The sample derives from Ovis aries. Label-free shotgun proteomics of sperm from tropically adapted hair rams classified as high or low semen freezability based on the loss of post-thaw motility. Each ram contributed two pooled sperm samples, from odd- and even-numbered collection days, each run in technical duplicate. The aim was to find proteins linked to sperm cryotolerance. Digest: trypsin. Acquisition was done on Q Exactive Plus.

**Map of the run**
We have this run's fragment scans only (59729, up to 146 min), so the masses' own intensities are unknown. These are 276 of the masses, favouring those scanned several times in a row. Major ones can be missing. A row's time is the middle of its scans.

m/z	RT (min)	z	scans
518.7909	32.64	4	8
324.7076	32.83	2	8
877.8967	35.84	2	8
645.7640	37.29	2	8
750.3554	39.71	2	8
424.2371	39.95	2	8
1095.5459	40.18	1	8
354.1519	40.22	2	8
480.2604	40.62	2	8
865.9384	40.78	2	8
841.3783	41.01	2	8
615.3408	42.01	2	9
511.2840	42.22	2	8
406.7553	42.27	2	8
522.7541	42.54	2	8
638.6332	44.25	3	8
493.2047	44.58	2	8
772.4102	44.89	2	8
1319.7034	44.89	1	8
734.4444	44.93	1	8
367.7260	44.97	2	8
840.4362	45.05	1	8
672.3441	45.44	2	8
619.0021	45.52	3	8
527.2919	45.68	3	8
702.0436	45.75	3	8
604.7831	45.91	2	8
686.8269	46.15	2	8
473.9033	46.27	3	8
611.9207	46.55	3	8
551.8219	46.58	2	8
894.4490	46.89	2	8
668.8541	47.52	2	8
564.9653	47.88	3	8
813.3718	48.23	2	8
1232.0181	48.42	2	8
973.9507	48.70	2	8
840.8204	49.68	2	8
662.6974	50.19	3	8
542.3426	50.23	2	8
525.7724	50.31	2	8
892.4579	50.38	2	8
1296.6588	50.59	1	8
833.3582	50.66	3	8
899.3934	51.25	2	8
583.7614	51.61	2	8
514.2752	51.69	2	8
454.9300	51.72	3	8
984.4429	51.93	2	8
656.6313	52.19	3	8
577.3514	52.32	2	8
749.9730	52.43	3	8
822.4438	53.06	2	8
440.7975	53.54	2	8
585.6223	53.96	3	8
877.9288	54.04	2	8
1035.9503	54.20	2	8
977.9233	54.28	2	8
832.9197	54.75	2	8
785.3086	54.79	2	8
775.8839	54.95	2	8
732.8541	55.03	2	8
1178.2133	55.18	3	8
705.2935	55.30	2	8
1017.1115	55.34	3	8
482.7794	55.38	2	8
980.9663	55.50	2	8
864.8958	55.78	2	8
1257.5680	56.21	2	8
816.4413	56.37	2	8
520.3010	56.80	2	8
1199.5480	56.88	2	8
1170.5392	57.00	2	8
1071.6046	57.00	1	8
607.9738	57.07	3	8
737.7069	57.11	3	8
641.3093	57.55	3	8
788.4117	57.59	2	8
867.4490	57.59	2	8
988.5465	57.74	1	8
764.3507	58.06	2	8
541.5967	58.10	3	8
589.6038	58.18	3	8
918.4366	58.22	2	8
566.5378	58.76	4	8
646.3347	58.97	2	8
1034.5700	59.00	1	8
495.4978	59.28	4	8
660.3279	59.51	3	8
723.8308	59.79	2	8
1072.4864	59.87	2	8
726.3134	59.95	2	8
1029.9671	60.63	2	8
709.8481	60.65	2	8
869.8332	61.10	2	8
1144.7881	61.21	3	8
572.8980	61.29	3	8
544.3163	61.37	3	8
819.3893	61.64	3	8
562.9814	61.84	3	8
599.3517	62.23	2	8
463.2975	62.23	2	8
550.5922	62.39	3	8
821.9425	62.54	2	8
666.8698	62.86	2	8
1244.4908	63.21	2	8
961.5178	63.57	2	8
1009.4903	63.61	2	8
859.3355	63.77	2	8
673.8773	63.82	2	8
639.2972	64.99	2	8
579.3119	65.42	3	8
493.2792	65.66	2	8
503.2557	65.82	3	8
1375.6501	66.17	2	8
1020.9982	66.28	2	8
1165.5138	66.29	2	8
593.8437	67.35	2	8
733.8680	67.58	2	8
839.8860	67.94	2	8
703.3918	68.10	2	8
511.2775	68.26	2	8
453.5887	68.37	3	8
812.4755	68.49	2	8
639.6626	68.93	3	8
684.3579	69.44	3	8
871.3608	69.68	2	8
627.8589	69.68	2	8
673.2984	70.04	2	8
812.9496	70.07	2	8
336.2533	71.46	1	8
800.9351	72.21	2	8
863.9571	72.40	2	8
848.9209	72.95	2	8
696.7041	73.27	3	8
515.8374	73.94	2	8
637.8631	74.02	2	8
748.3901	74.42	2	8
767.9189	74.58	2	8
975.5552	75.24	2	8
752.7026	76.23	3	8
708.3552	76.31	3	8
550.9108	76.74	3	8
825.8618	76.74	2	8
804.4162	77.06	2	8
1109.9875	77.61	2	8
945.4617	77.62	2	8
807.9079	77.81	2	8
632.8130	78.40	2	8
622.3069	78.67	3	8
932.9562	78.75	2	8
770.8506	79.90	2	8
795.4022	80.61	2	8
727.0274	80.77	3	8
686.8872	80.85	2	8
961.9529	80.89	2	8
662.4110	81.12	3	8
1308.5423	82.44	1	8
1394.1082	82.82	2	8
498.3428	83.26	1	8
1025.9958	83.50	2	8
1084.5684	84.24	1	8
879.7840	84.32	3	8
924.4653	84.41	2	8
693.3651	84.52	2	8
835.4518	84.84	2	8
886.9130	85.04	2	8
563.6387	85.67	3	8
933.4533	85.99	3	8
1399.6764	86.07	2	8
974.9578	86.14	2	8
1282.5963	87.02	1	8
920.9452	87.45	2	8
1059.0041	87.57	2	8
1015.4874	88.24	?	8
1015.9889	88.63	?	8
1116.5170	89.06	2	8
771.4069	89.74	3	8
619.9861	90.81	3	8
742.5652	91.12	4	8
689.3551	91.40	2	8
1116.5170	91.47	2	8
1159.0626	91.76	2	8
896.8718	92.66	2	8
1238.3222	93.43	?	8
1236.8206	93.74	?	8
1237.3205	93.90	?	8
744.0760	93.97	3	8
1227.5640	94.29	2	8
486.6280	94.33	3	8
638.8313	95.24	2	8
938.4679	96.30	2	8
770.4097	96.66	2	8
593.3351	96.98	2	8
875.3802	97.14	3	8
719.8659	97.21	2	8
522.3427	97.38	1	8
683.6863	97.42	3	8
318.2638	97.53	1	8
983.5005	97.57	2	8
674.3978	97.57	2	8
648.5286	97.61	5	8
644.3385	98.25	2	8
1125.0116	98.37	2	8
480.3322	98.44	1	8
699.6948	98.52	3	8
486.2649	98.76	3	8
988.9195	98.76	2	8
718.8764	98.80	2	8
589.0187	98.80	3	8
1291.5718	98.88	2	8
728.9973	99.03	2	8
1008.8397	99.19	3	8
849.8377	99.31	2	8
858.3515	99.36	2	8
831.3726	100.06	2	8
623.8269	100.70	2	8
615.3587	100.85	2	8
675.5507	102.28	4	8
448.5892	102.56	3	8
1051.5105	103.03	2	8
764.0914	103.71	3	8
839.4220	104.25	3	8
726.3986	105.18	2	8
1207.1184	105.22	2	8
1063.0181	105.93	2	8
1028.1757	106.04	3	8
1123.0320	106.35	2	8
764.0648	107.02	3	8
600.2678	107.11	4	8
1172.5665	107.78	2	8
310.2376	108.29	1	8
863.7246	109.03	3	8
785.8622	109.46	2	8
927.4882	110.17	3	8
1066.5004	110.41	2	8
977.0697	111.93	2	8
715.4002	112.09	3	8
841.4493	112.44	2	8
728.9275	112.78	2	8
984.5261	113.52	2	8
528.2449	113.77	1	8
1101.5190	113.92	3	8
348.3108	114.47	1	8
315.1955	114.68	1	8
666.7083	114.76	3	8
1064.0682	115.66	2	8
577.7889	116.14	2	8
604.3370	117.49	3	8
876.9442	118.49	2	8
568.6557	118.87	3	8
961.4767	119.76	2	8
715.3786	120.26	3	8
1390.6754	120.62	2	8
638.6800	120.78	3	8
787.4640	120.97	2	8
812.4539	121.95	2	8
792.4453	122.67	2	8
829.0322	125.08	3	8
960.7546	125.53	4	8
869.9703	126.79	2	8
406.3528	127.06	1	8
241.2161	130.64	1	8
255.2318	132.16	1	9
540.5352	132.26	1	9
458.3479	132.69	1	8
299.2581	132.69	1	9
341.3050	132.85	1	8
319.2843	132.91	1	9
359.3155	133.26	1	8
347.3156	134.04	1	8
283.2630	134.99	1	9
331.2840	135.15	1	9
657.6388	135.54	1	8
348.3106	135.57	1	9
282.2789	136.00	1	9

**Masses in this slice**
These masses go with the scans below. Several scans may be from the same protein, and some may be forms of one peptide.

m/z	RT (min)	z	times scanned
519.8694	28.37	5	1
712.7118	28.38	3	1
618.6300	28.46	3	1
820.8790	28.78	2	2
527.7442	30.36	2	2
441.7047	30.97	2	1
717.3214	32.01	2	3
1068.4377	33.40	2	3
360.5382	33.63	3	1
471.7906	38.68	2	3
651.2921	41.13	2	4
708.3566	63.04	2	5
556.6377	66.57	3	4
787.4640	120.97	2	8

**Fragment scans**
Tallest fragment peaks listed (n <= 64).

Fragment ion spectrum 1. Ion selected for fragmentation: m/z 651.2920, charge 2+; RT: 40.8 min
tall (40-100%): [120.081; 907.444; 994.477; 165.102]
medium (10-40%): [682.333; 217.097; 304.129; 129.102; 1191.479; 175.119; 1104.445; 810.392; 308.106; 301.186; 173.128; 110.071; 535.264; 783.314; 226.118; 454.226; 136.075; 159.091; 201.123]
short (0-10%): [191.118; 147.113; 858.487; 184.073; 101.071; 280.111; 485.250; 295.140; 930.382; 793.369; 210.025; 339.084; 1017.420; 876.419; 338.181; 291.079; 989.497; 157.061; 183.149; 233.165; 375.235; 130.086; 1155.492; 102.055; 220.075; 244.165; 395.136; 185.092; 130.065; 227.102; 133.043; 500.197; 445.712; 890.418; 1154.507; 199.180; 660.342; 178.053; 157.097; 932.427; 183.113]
Annotated peaks: imm. Q (101.07), imm. F (120.08), imm. C(cam) (133.04), SP-28 internal (157.10), SL-28 internal (173.13), y1 (175.12), SL-18 internal (183.11), SP internal (185.09), SL internal (201.12), PQ internal (226.12), a2 (280.11), b2 (308.11), y3 (375.24), b3 (395.14), y7-17^2 (445.71), y7^2 (454.23), y4 (535.26), y5 (682.33), y6-17 (793.37), y6 (810.39), y7-17 (890.42), y7 (907.44), y8 (994.48), y9 (1154.51)
Likeliest peptide: FC[Carbamidomethyl]SPQFC[Carbamidomethyl]SLR
Estimated confidence: high
From: Uncharacterized protein (LOC101111693, A0AC11DWU9)

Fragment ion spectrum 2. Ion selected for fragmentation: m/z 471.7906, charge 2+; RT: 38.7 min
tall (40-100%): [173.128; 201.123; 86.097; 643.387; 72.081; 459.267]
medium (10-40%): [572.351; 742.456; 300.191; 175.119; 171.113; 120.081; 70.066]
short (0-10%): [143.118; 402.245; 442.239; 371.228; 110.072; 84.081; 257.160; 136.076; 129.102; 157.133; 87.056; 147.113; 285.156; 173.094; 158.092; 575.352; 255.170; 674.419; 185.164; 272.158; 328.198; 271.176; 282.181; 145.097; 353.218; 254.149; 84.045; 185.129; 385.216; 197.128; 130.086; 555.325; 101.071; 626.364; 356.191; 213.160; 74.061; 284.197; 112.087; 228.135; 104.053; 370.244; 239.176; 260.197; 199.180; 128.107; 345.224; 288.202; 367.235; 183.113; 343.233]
Annotated peaks: imm. V (72.08), imm. L/I (86.10), imm. R-17 (112.09), VA-28 internal (143.12), AL-28 internal (157.13), y1-17 (158.09), VA internal (171.11), a2 (173.13), y1 (175.12), b2-18 (183.11), AL internal (185.13), LV-28 internal (185.16), b2 (201.12), LV internal (213.16), LGG internal (228.14), y2-17 (271.18), b3-18 (282.18), LVA internal (284.20), LGGG internal (285.16), y2 (288.20), b3 (300.19), y3-17 (328.20), a4 (343.23), y3 (345.22), b4-18 (353.22), b4 (371.23), y4-17 (385.22), y4 (402.25), y5-17 (442.24), y5 (459.27), y6-17 (555.33), y6 (572.35), y7-17 (626.36), y7 (643.39), y8 (742.46)
Likeliest peptide: SLVALGGGIR
Estimated confidence: high
From: Uncharacterized protein (LOC101111693, A0AC11DWU9)

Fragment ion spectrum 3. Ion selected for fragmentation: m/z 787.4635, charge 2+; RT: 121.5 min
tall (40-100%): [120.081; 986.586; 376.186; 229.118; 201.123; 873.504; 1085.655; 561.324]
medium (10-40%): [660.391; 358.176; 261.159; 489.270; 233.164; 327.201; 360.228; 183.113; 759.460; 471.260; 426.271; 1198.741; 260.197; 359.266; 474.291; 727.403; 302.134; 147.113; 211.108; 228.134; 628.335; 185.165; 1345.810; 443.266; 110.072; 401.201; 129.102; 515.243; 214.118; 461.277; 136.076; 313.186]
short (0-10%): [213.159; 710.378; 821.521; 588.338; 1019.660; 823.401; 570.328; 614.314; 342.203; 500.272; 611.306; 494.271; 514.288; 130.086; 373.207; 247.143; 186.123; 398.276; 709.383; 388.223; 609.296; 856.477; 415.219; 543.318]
Annotated peaks: imm. F (120.08), y1-18 (129.10), y1-17 (130.09), y1 (147.11), LV-28 internal (185.17), NV-28 internal (186.12), a2 (201.12), b2-18 (211.11), LV internal (213.16), NV internal (214.12), LN internal (228.13), b2 (229.12), FL-28 internal (233.16), VF internal (247.14), y2 (260.20), FL internal (261.16), VSD internal (302.13), NVV internal (313.19), VLN internal (327.20), b3-18 (358.18), y3 (359.27), VFL internal (360.23), b3 (376.19), VVSD internal (401.20), SDVL internal (415.22), VLNV internal (426.27), a4 (461.28), b4-18 (471.26), y4 (474.29), b4 (489.27), y5-18 (543.32), y5 (561.32), b5-18 (570.33), b5 (588.34), y6 (660.39), y7 (759.46), y8-17 (856.48), y8 (873.50), y9 (986.59), y10 (1085.66), y11 (1198.74), y12 (1345.81)
Likeliest peptide: EVFLVLNVVSDVLK
Estimated confidence: high
From: Uncharacterized protein (LOC101111693, A0AC11DWU9)

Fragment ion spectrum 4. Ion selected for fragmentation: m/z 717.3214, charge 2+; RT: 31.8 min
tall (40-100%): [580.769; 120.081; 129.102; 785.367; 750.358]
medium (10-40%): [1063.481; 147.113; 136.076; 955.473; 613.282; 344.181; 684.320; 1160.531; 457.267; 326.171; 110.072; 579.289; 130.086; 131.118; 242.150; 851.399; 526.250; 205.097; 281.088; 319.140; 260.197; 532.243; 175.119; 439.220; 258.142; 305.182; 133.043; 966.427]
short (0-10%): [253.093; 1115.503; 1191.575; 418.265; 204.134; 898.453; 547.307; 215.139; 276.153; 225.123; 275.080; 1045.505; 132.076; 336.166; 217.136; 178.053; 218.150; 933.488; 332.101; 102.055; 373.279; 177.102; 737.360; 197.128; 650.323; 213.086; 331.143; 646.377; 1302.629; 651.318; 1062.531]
Annotated peaks: imm. E (102.06), imm. F (120.08), y1-18 (129.10), y1-17 (130.09), imm. C(cam) (133.04), imm. Y (136.08), y1 (147.11), a2 (177.10), b2 (205.10), y2-18 (258.14), y2 (276.15), b3 (319.14), C[Carbamidomethyl]GI internal (331.14), GNC[Carbamidomethyl] internal (332.10), y3 (439.22), y4 (526.25), y5 (613.28), y6 (684.32), y7 (785.37), y8 (898.45), y9 (955.47), y10 (1115.50)
Likeliest peptide: FGNC[Carbamidomethyl]GITASSYEK
Estimated confidence: high
From: Uncharacterized protein (LOC101111693, A0AC11DWU9)
Likely interfering peptide: IQEEGTEVELTGK, charge 2, m/z 716.86; its peaks: y2 (204.13), b2 (242.15), y3 (305.18), y4 (418.27), y5 (547.31), y6 (646.38), y9 (933.49), y10 (1062.53), y11 (1191.58)

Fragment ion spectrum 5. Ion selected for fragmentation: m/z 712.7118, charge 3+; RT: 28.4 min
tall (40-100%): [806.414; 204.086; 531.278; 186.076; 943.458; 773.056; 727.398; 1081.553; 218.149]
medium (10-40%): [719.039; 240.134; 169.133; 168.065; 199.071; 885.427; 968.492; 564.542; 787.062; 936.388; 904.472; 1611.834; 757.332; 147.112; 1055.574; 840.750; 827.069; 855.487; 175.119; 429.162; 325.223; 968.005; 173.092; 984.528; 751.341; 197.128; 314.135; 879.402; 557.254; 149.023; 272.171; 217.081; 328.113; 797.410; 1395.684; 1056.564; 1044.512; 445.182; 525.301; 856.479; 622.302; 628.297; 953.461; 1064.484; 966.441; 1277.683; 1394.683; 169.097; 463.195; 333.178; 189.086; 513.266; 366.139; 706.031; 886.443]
Annotated peaks: y1 (147.11), a2 (173.09), y2 (218.15), PTD internal (314.14), KPV internal (325.22), y3 (333.18), PTDD internal (429.16), y5-18 (513.27), b5 (525.30), y5 (531.28), PTDDK internal (557.25), PTDDKA internal (628.30), y7 (727.40), y15-18^2 (797.41), y15^2 (806.41), y8 (855.49), y17^2 (904.47), b9 (953.46), y9 (984.53), y10 (1055.57), b10 (1081.55), y13-18 (1395.68), y15 (1611.83)
Likeliest peptide: AEKPVPTDDKAEKPVPTDAK
Estimated confidence: high
From: Uncharacterized protein (LOC101111693, A0AC11DWU9)

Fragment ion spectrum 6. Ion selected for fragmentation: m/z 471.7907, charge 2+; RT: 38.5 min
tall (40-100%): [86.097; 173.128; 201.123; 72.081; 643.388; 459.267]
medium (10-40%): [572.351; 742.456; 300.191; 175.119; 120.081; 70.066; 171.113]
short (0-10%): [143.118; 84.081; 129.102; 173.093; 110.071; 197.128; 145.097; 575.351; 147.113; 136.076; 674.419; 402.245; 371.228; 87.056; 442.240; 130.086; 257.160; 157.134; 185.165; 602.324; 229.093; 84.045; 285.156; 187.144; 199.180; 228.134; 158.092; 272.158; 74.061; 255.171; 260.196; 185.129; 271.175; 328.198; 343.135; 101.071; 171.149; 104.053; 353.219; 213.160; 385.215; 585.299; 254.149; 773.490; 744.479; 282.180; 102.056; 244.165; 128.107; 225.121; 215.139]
The same precursor as scan 2 and at about the same time. The peaks in common include that scan's b3, b4, y1, y4, y5, y6, y7 and y8.
Annotated peaks: imm. V (72.08), imm. L/I (86.10), VA-28 internal (143.12), AL-28 internal (157.13), y1-17 (158.09), VA internal (171.11), a2 (173.13), y1 (175.12), AL internal (185.13), LV-28 internal (185.17), b2 (201.12), LV internal (213.16), LGG internal (228.13), y2-17 (271.18), b3-18 (282.18), LGGG internal (285.16), b3 (300.19), y3-17 (328.20), b4-18 (353.22), b4 (371.23), y4-17 (385.22), y4 (402.25), y5-17 (442.24), y5 (459.27), y6 (572.35), y7 (643.39), y8 (742.46)
Likeliest peptide: SLVALGGGIR
Estimated confidence: high
From: Uncharacterized protein (LOC101111693, A0AC11DWU9)

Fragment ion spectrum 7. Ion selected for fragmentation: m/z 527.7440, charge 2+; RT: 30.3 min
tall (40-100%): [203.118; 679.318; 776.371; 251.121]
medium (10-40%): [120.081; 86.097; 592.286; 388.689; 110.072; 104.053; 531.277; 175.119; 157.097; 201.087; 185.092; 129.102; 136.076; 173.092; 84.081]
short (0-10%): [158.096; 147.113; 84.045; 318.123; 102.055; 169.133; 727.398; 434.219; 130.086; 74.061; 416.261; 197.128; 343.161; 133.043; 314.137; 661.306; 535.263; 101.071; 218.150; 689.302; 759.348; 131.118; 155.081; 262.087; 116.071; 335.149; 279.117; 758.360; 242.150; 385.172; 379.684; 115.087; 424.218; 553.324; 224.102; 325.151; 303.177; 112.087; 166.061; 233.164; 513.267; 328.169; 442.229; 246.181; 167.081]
Annotated peaks: imm. T (74.06), imm. M (104.05), imm. R-17 (112.09), imm. F (120.08), imm. C(cam) (133.04), PS-28 internal (157.10), PS-18 internal (167.08), y1 (175.12), PS internal (185.09), a2 (251.12), b2 (279.12), y2-17 (318.12), y2 (335.15), PSGT internal (343.16), y7-18^2 (379.68), y7^2 (388.69), y3 (434.22), PSGTV internal (442.23), y4 (535.26), y5 (592.29), y6-18 (661.31), y6 (679.32), y7-18 (758.36), y7-17 (759.35), y7 (776.37)
Likeliest peptide: FMPSGTVC[Carbamidomethyl]R
Estimated confidence: high
From: Uncharacterized protein (LOC101111693, A0AC11DWU9)

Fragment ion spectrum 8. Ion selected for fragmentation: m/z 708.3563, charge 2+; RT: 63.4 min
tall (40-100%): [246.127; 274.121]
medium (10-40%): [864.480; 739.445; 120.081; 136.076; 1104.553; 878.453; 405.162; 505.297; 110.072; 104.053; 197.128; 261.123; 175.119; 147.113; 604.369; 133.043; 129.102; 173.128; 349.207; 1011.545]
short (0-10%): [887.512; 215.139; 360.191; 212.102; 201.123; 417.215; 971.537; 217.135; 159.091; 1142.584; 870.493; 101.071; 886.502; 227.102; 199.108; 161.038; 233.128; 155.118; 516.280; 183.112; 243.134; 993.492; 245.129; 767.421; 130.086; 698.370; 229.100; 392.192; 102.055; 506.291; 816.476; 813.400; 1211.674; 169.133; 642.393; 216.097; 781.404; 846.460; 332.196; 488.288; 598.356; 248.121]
Annotated peaks: imm. M (104.05), imm. F (120.08), y1-18 (129.10), y1-17 (130.09), a1 (133.04), imm. Y (136.08), y1 (147.11), VT-28 internal (173.13), VT-18 internal (183.11), VT internal (201.12), IM-28 internal (217.14), PY-28 internal (233.13), IM internal (245.13), a2 (246.13), PY internal (261.12), b2 (274.12), y3 (349.21), PYV internal (360.19), b3 (405.16), PYVG internal (417.22), y5 (505.30), PYVGV internal (516.28), y6 (604.37), y7 (767.42), y8 (864.48), y9 (1011.55), y10 (1142.58)
Likeliest peptide: C[Carbamidomethyl]IMFPYVGVTTK
Estimated confidence: high
From: Uncharacterized protein (LOC101111693, A0AC11DWU9)

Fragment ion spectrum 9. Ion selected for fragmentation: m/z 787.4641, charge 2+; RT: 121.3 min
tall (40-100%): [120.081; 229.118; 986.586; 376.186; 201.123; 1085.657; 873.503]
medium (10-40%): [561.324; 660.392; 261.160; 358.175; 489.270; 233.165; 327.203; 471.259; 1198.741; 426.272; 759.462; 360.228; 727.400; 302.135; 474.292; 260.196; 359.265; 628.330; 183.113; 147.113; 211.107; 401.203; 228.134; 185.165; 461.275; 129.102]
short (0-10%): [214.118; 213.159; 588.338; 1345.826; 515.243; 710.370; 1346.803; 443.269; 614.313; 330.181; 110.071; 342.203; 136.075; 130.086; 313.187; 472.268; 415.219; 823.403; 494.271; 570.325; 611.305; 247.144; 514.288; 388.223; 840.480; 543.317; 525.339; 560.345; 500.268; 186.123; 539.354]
Same precursor as scan 3 and at about the same time. Recurring here: that scan's y4, y5, y6, y7, y8, y9, y10 and y11.
Annotated peaks: imm. F (120.08), y1-18 (129.10), y1-17 (130.09), y1 (147.11), LV-28 internal (185.17), NV-28 internal (186.12), a2 (201.12), b2-18 (211.11), LV internal (213.16), NV internal (214.12), LN internal (228.13), b2 (229.12), FL-28 internal (233.17), VF internal (247.14), y2 (260.20), FL internal (261.16), VSD internal (302.14), NVV internal (313.19), VLN internal (327.20), b3-18 (358.18), y3 (359.27), VFL internal (360.23), b3 (376.19), VVSD internal (401.20), SDVL internal (415.22), VLNV internal (426.27), a4 (461.28), b4-18 (471.26), y4 (474.29), b4 (489.27), y5-18 (543.32), a5 (560.35), y5 (561.32), b5-18 (570.33), b5 (588.34), y6 (660.39), y7 (759.46), y8 (873.50), y9 (986.59), y10 (1085.66), y11 (1198.74)
Likeliest peptide: EVFLVLNVVSDVLK
Estimated confidence: high
From: Uncharacterized protein (LOC101111693, A0AC11DWU9)

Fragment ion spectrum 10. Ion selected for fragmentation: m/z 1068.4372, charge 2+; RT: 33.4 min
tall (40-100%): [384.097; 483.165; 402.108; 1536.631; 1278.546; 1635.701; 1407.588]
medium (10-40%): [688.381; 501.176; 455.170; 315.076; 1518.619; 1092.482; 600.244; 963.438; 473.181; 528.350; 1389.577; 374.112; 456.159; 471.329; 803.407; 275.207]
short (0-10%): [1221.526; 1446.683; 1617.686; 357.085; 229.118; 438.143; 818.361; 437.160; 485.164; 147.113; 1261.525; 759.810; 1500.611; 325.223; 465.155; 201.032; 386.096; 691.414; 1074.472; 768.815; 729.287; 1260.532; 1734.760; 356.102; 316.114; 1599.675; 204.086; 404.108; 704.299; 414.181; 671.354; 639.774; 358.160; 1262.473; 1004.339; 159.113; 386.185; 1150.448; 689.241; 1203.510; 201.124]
Annotated peaks: y1 (147.11), b2 (201.03), VE-28 internal (201.12), VE internal (229.12), y2 (275.21), b3 (315.08), EEG internal (316.11), PVK internal (325.22), VEE internal (358.16), a4 (374.11), b4-18 (384.10), b4 (402.11), C[Carbamidomethyl]GPV internal (414.18), y4 (471.33), a5 (473.18), b5-18 (483.17), b5 (501.18), y5 (528.35), b6 (600.24), y11^2 (639.77), y6-17 (671.35), y6 (688.38), y12^2 (704.30), b7 (729.29), y13-18^2 (759.81), y13^2 (768.82), y7 (803.41), y8 (963.44), y9-18 (1074.47), y9 (1092.48), y10-18 (1203.51), y10 (1221.53), y11-18 (1260.53), y11-17 (1261.53), y11 (1278.55), y12-18 (1389.58), y12 (1407.59), y13-18 (1518.62), y13 (1536.63), y14-18 (1617.69), y14 (1635.70), y15 (1734.76)
Likeliest peptide: C[Pyro-carbamidomethyl]GNSVVEEGEEC[Carbamidomethyl]DC[Carbamidomethyl]GPVKK
Estimated confidence: medium
From: Uncharacterized protein (LOC101111693, A0AC11DWU9), if the peptide is right

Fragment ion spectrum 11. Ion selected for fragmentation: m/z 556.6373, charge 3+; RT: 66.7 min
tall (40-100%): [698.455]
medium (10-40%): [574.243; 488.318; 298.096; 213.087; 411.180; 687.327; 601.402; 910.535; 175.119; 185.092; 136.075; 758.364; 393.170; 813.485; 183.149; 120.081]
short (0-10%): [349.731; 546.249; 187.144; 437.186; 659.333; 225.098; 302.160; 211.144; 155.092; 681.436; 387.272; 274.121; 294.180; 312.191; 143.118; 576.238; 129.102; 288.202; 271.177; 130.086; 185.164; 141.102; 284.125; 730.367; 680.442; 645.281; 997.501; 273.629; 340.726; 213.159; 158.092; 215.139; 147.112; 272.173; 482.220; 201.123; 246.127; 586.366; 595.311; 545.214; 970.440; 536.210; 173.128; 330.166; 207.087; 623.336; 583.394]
Annotated peaks: imm. Y (136.08), y1-17 (158.09), TV-28 internal (173.13), y1 (175.12), PL-28 internal (183.15), PD-28 internal (185.09), VL-28 internal (185.16), LT-28 internal (187.14), TV internal (201.12), PL internal (211.14), PD internal (213.09), VL internal (213.16), LT internal (215.14), C[Carbamidomethyl]L-28 internal (246.13), y2-17 (271.18), C[Carbamidomethyl]L internal (274.12), APD internal (284.13), y2 (288.20), PLT-18 internal (294.18), b2 (298.10), PLT internal (312.19), y6-18^2 (340.73), y6^2 (349.73), y3 (387.27), b3-18 (393.17), b3 (411.18), C[Carbamidomethyl]LY internal (437.19), y4 (488.32), a4 (546.25), b4 (574.24), y5-18 (583.39), y5 (601.40), PDPLTV internal (623.34), a5 (659.33), y6-18 (680.44), b5 (687.33), y6 (698.46), a6 (730.37), b6 (758.36), y7 (813.49), y8 (910.54), b8 (970.44)
Likeliest peptide: HC[Carbamidomethyl]LYIAPDPLTVLR
Estimated confidence: high
From: Uncharacterized protein (LOC101111693, A0AC11DWU9)

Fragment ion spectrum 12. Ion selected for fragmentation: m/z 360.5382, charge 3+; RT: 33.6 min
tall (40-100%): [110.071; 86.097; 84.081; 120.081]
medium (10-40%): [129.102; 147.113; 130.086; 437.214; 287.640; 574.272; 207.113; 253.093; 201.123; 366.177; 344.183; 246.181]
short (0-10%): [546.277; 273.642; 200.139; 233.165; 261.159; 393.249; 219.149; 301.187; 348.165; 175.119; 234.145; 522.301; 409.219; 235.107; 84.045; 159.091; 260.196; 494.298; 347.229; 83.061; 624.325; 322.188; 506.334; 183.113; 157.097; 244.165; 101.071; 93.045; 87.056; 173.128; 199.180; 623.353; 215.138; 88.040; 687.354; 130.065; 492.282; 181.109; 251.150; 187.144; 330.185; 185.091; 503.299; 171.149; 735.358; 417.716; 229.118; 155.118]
Annotated peaks: imm. K-17 (84.08), imm. L/I (86.10), imm. D (88.04), imm. H (110.07), imm. F (120.08), y1-18 (129.10), y1-17 (130.09), y1 (147.11), DL-28 internal (201.12), DL internal (229.12), IF-28 internal (233.17), y2 (246.18), HI internal (251.15), b2 (253.09), IF internal (261.16), b5^2 (287.64), LAH internal (322.19), b6^2 (344.18), b3-18 (348.17), b3 (366.18), y3 (393.25), a4 (409.22), b7^2 (417.72), b4 (437.21), y4 (506.33), a5 (546.28), b5 (574.27), b6 (687.35)
Likeliest peptide: HDLAHIFVK
Estimated confidence: high
From: Uncharacterized protein (LOC101111693, A0AC11DWU9)

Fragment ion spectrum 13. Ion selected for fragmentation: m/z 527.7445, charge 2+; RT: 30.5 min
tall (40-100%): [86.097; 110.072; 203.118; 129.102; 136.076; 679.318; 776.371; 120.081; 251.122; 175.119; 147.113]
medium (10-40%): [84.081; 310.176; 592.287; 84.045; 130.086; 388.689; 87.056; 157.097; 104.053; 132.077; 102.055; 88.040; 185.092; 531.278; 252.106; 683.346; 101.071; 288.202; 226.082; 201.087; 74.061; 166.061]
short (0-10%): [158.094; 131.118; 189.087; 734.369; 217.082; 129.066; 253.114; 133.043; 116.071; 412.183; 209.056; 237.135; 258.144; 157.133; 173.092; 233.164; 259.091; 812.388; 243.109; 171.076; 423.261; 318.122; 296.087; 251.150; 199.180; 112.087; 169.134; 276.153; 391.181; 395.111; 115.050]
The same precursor as scan 7 and at about the same time. Shared peaks include that scan's y1, y5, y6, y7 and y7^2.
Annotated peaks: imm. T (74.06), imm. M (104.05), imm. R-17 (112.09), imm. F (120.08), imm. C(cam) (133.04), y1-17 (158.09), y1 (175.12), a2 (251.12), GTV internal (258.14), y2-17 (318.12), y7^2 (388.69), y5 (592.29), y6 (679.32), y7 (776.37)
Likeliest peptide: FMPSGTVC[Carbamidomethyl]R
Estimated confidence: fairly high
From: Uncharacterized protein (LOC101111693, A0AC11DWU9)

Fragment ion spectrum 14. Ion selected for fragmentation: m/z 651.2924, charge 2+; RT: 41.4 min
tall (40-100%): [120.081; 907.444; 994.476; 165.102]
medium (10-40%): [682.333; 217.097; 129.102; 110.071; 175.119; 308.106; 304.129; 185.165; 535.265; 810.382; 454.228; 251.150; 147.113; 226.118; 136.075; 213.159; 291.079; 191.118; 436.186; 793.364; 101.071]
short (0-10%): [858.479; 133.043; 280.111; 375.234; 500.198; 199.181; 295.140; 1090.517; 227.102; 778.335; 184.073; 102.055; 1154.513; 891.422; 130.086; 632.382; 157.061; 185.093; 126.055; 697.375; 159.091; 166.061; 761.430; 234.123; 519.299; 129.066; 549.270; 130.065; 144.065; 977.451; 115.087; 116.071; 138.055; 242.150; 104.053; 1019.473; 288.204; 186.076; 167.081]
The same precursor as scan 1. Recurring here: scan 1's y1, y3, y4, y5, y7, y7^2, y8 and y9.
Annotated peaks: imm. Q (101.07), imm. F (120.08), imm. C(cam) (133.04), SP-18 internal (167.08), y1 (175.12), SP internal (185.09), PQ internal (226.12), a2 (280.11), y2 (288.20), b2 (308.11), y3 (375.23), y7^2 (454.23), y4 (535.27), y5 (682.33), y6-17 (793.36), y7 (907.44), y8-17 (977.45), y8 (994.48), y9 (1154.51)
Likeliest peptide: FC[Carbamidomethyl]SPQFC[Carbamidomethyl]SLR
Estimated confidence: high
From: Uncharacterized protein (LOC101111693, A0AC11DWU9)

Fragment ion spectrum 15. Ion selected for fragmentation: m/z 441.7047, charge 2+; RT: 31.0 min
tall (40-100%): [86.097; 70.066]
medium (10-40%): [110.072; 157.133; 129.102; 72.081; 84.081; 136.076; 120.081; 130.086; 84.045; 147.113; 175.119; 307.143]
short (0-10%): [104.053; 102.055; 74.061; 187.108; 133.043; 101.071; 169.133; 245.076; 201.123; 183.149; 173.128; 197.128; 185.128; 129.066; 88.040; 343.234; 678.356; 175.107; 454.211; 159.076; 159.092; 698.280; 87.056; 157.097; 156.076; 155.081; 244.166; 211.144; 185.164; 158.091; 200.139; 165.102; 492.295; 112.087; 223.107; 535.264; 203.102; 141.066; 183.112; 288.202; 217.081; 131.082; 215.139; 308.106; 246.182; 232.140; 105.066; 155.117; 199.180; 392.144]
Annotated peaks: imm. E-18 (84.05), imm. K-17 (84.08), imm. L/I (86.10), imm. D (88.04), imm. E (102.06), imm. F (120.08), y1-18 (129.10), y1-17 (130.09), imm. C(cam) (133.04), y1 (147.11), a2 (157.13), b2 (185.13), y2 (307.14), DEF internal (392.14), y3 (454.21), y5 (698.28)
Likeliest peptide: ALDEFC[Carbamidomethyl]K
Estimated confidence: fairly high
From: Uncharacterized protein (LOC101111693, A0AC11DWU9)

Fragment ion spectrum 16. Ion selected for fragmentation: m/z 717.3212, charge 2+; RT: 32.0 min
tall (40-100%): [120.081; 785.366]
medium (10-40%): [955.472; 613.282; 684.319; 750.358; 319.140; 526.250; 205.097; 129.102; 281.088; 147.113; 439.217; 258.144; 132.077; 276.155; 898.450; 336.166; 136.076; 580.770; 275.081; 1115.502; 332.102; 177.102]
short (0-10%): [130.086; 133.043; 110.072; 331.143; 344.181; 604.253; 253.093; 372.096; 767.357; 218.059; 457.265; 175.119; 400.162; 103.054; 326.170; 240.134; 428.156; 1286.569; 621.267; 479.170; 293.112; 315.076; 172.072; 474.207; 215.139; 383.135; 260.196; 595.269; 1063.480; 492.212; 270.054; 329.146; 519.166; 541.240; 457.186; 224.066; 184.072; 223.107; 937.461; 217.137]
Same precursor as scan 4 and at about the same time. Shared peaks include scan 4's y3, y4, y5, y6, y7, y8, y9 and y10.
Annotated peaks: imm. F (120.08), y1-18 (129.10), y1-17 (130.09), imm. C(cam) (133.04), imm. Y (136.08), y1 (147.11), GN internal (172.07), a2 (177.10), b2 (205.10), IT internal (215.14), C[Carbamidomethyl]G internal (218.06), y2-18 (258.14), NC[Carbamidomethyl] internal (275.08), y2 (276.16), YE internal (293.11), b3 (319.14), C[Carbamidomethyl]GI internal (331.14), GNC[Carbamidomethyl] internal (332.10), y3 (439.22), b4 (479.17), b5-17 (519.17), y4 (526.25), y5-18 (595.27), y5 (613.28), y6 (684.32), y7-18 (767.36), y7 (785.37), y8 (898.45), y9-18 (937.46), y9 (955.47), y10 (1115.50), y12 (1286.57)
Likeliest peptide: FGNC[Carbamidomethyl]GITASSYEK
Estimated confidence: high
From: Uncharacterized protein (LOC101111693, A0AC11DWU9)

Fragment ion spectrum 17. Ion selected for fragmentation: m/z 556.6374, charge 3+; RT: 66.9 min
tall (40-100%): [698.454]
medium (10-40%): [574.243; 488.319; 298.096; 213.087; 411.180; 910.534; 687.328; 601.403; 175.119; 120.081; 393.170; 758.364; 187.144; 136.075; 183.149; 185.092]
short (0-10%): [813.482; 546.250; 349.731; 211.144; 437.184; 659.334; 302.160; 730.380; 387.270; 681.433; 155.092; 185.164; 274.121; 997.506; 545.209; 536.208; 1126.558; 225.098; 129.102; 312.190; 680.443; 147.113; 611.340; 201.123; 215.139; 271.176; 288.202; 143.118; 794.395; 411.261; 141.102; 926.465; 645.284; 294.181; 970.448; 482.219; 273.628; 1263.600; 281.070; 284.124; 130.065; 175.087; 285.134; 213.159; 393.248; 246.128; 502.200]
The same precursor as scan 11 and at about the same time. Shared peaks include scan 11's y2, y3, y4, y5, y6, y6^2, y7 and y8.
Annotated peaks: imm. Y (136.08), y1 (175.12), PL-28 internal (183.15), PD-28 internal (185.09), VL-28 internal (185.16), LT-28 internal (187.14), TV internal (201.12), PL internal (211.14), PD internal (213.09), VL internal (213.16), LT internal (215.14), C[Carbamidomethyl]L-28 internal (246.13), y2-17 (271.18), C[Carbamidomethyl]L internal (274.12), APD internal (284.12), y2 (288.20), PLT-18 internal (294.18), b2 (298.10), PLT internal (312.19), y6^2 (349.73), y3 (387.27), b3-18 (393.17), b3 (411.18), PLTV internal (411.26), C[Carbamidomethyl]LY internal (437.18), y4 (488.32), a4 (546.25), b4 (574.24), y5 (601.40), a5 (659.33), y6-18 (680.44), y6-17 (681.43), b5 (687.33), y6 (698.45), b6 (758.36), y7 (813.48), y8 (910.53), b8 (970.45)
Likeliest peptide: HC[Carbamidomethyl]LYIAPDPLTVLR
Estimated confidence: high
From: Uncharacterized protein (LOC101111693, A0AC11DWU9)

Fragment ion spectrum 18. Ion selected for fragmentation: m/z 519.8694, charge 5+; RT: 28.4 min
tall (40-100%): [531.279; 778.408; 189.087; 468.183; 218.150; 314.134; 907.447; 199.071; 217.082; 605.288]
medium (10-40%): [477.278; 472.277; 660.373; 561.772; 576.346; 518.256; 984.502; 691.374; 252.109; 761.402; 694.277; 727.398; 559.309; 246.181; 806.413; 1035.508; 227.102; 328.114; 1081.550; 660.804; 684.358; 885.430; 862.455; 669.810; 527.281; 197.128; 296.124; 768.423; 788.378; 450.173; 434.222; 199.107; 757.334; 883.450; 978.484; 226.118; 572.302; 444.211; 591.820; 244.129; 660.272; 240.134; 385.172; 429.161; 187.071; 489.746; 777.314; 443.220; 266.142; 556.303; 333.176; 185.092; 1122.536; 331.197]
Against scan 5, this peptide measures about 459.20 Da heavier. The peaks in common include scan 5's y2, y3, y5, y7 and y15^2. Shifted by that mass: scan 5's b5 to 984.50 (b9 here).
Annotated peaks: a2 (189.09), b2-18 (199.07), b2 (217.08), y2 (218.15), y5^2 (266.14), PTD-18 internal (296.12), PTD internal (314.13), y3 (333.18), PTDA internal (385.17), PTDD internal (429.16), y4 (434.22), b8^2 (443.22), DKAE internal (444.21), y5 (531.28), y7 (727.40), b7 (788.38), y15^2 (806.41), b8 (885.43), b9 (984.50), b10 (1081.55)
Likeliest peptide: TDDKAEKPVPTDDKAEKPVPTDAK
Estimated confidence: fairly high
From: Uncharacterized protein (LOC101111693, A0AC11DWU9)
Likely interfering peptide: DTESSGAESDVSSKR, charge 3, m/z 518.90; its peaks: y4 (477.28), y5 (576.35), y6 (691.37), y7 (778.41), y8 (907.45), y9 (978.48), y10 (1035.51), y11 (1122.54)

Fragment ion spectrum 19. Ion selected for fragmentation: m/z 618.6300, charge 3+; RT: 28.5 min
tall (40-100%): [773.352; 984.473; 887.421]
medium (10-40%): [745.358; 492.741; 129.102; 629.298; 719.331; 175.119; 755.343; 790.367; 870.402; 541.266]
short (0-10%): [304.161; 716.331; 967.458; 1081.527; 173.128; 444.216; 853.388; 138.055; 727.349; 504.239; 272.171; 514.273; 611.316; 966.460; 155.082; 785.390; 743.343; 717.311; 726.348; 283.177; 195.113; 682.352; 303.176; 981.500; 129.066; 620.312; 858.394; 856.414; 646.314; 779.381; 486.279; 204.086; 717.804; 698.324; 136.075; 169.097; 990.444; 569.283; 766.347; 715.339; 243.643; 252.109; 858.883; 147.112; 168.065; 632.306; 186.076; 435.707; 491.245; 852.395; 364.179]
Annotated peaks: GP internal (155.08), PA internal (169.10), y1 (175.12), PP internal (195.11), y2 (304.16), b10^2 (435.71), y8^2 (444.22), a6 (486.28), y9^2 (492.74), y4 (504.24), b6 (514.27), y10^2 (541.27), b7 (629.30), b8-18 (698.32), b8 (716.33), y6 (719.33), a9 (745.36), b9-18 (755.34), b9 (773.35), y7 (790.37), b10-18 (852.40), b10 (870.40), y8 (887.42), y9-18 (966.46), b11 (967.46), y9 (984.47), y10 (1081.53)
Likeliest peptide: GRGGSVDSGPPPASQAEER
Estimated confidence: high
From: Uncharacterized protein (LOC101111693, A0AC11DWU9)

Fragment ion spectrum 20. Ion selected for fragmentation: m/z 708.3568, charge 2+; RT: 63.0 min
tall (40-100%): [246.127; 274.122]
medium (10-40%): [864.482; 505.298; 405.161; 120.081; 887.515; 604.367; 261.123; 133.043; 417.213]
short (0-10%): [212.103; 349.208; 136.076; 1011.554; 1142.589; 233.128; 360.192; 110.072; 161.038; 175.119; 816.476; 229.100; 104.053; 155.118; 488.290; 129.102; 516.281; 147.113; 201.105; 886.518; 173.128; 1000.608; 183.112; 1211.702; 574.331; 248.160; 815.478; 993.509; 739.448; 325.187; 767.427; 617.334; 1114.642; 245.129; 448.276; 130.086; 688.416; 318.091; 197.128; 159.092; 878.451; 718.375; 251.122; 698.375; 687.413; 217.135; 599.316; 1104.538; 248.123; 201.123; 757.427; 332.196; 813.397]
The same precursor as scan 8 and at about the same time. Shared peaks include scan 8's y1, y3, y5, y6, y7, y8, y9 and y10.
Annotated peaks: imm. M (104.05), imm. F (120.08), y1-18 (129.10), y1-17 (130.09), a1 (133.04), imm. Y (136.08), y1 (147.11), VT-28 internal (173.13), VT-18 internal (183.11), VT internal (201.12), IM-28 internal (217.14), PY-28 internal (233.13), IM internal (245.13), a2 (246.13), y2 (248.16), PY internal (261.12), b2 (274.12), y3 (349.21), PYV internal (360.19), b3 (405.16), PYVG internal (417.21), y4 (448.28), y5 (505.30), PYVGV internal (516.28), y6 (604.37), y7 (767.43), y8 (864.48), y9 (1011.55), y10 (1142.59)
Likeliest peptide: C[Carbamidomethyl]IMFPYVGVTTK
Estimated confidence: high
From: Uncharacterized protein (LOC101111693, A0AC11DWU9)

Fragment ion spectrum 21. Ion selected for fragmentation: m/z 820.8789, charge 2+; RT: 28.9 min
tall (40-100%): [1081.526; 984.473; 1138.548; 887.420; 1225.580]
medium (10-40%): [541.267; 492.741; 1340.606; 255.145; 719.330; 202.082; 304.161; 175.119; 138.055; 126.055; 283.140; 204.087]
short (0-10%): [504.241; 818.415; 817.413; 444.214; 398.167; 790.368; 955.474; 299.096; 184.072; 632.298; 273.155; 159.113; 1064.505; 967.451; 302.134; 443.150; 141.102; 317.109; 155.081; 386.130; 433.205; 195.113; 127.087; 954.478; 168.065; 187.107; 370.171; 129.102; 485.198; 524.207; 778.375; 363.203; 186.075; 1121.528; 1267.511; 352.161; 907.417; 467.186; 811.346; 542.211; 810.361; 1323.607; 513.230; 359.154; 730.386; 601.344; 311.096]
Against scan 19, the neutral mass is about 213.12 Da lighter. Shared peaks include that scan's y6, y7, y8, y8^2, y9, y9^2, y10 and y10^2.
Annotated peaks: GP-28 internal (127.09), GP internal (155.08), SV-28 internal (159.11), y1 (175.12), b3-18 (184.07), SV internal (187.11), PP internal (195.11), b3 (202.08), b4-18 (283.14), SVD internal (302.13), y2 (304.16), GSVD internal (359.15), PPPA internal (363.20), b5-18 (398.17), y3 (433.21), y8^2 (444.21), b6-18 (485.20), y9^2 (492.74), y4 (504.24), y10^2 (541.27), y5 (632.30), y6 (719.33), y7 (790.37), y8 (887.42), y9-17 (967.45), y9 (984.47), y10-17 (1064.51), y10 (1081.53), y11-17 (1121.53), y11 (1138.55), y12 (1225.58), y13 (1340.61)
Likeliest peptide: GGSVDSGPPPASQAEER
Estimated confidence: high
From: Uncharacterized protein (LOC101111693, A0AC11DWU9)

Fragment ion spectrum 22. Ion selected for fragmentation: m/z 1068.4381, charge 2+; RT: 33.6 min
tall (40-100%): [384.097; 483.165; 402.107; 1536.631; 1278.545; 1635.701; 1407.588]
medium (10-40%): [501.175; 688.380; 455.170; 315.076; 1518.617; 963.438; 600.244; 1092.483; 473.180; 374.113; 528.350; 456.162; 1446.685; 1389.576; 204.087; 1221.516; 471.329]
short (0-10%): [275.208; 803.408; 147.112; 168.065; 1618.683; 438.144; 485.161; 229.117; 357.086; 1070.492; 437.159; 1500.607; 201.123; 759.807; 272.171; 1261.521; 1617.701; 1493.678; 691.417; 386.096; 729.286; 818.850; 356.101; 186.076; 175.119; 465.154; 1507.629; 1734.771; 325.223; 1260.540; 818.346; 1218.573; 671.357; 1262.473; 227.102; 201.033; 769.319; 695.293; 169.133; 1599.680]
Annotated peaks: y1 (147.11), b2 (201.03), VE-28 internal (201.12), VE internal (229.12), y2 (275.21), b3 (315.08), PVK internal (325.22), a4 (374.11), b4-18 (384.10), b4 (402.11), y4 (471.33), a5 (473.18), b5-18 (483.17), b5 (501.18), y5 (528.35), b6 (600.24), y6-17 (671.36), y6 (688.38), y12-18^2 (695.29), b7 (729.29), y13-18^2 (759.81), y7 (803.41), y14^2 (818.35), y14^2 iso1 (818.85), y8 (963.44), y9 (1092.48), y10 (1221.52), y11-18 (1260.54), y11-17 (1261.52), y11 (1278.55), y12-18 (1389.58), y12 (1407.59), y13-18 (1518.62), y13 (1536.63), y14-18 (1617.70), y14-17 (1618.68), y14 (1635.70), y15 (1734.77)
Likeliest peptide: C[Pyro-carbamidomethyl]GNSVVEEGEEC[Carbamidomethyl]DC[Carbamidomethyl]GPVKK
Estimated confidence: medium
From: Uncharacterized protein (LOC101111693, A0AC11DWU9), if the peptide is right

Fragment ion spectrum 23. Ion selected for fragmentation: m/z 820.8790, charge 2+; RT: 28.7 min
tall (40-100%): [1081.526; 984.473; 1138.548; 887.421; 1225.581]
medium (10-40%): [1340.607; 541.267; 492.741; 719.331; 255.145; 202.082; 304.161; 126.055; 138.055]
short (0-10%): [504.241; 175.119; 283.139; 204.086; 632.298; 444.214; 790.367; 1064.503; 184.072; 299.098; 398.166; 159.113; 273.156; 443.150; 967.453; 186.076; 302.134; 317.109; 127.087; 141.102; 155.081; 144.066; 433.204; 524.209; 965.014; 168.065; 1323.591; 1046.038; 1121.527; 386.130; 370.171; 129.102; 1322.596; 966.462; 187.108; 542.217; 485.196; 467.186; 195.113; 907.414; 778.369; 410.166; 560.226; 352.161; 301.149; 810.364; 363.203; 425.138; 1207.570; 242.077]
The same precursor as scan 21 and at about the same time. The peaks in common include scan 21's y8^2, y9, y9^2, y10, y10^2, y11, y12 and y13.
Annotated peaks: GP-28 internal (127.09), GP internal (155.08), SV-28 internal (159.11), y1 (175.12), b3-18 (184.07), SV internal (187.11), PP internal (195.11), b3 (202.08), a4 (273.16), b4-18 (283.14), b4 (301.15), SVD internal (302.13), y2 (304.16), PPPA internal (363.20), b5-18 (398.17), y3 (433.20), y8^2 (444.21), b6-18 (485.20), y9^2 (492.74), y4 (504.24), y10^2 (541.27), b7-18 (542.22), b7 (560.23), y5 (632.30), y6 (719.33), y7 (790.37), y8 (887.42), y9-18 (966.46), y9-17 (967.45), y9 (984.47), y10-17 (1064.50), y10 (1081.53), y11-17 (1121.53), y11 (1138.55), y12-18 (1207.57), y12 (1225.58), y13-18 (1322.60), y13-17 (1323.59), y13 (1340.61)
Likeliest peptide: GGSVDSGPPPASQAEER
Estimated confidence: high
From: Uncharacterized protein (LOC101111693, A0AC11DWU9)

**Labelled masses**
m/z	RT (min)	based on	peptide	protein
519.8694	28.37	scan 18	TDDKAEKPVPTDDKAEKPVPTDAK	Uncharacterized protein (A0AC11DWU9)
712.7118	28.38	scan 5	AEKPVPTDDKAEKPVPTDAK	Uncharacterized protein (A0AC11DWU9)
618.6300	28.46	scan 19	GRGGSVDSGPPPASQAEER	Uncharacterized protein (A0AC11DWU9)
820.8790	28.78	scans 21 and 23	GGSVDSGPPPASQAEER	Uncharacterized protein (A0AC11DWU9)
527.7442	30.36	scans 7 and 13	FMPSGTVC[Carbamidomethyl]R	Uncharacterized protein (A0AC11DWU9)
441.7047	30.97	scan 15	ALDEFC[Carbamidomethyl]K	Uncharacterized protein (A0AC11DWU9)
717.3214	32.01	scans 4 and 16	FGNC[Carbamidomethyl]GITASSYEK	Uncharacterized protein (A0AC11DWU9)
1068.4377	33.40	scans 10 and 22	C[Pyro-carbamidomethyl]GNSVVEEGEEC[Carbamidomethyl]DC[Carbamidomethyl]GPVKK (uncertain)	Uncharacterized protein (A0AC11DWU9), if the peptide is right
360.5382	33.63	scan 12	HDLAHIFVK	Uncharacterized protein (A0AC11DWU9)
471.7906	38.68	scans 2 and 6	SLVALGGGIR	Uncharacterized protein (A0AC11DWU9)
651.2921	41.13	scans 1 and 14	FC[Carbamidomethyl]SPQFC[Carbamidomethyl]SLR	Uncharacterized protein (A0AC11DWU9)
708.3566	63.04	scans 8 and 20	C[Carbamidomethyl]IMFPYVGVTTK	Uncharacterized protein (A0AC11DWU9)
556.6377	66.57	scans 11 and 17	HC[Carbamidomethyl]LYIAPDPLTVLR	Uncharacterized protein (A0AC11DWU9)
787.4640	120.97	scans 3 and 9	EVFLVLNVVSDVLK	Uncharacterized protein (A0AC11DWU9)

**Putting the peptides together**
- Scans 1, 2, 3, 4, 5, 6, 7, 8, 9, 11, 12, 13, 14, 15, 16, 17, 18, 19, 20, 21 and 23: 13 peptides of Uncharacterized protein (LOC101111693, A0AC11DWU9). These scans cover residues 241-254, 272-281, 283-289, 301-309, 373-384, 401-414, 466-474, 549-561, 642-651, 675-693 and 727-750 of its 790 residues. Scans 10 and 22 may belong here too.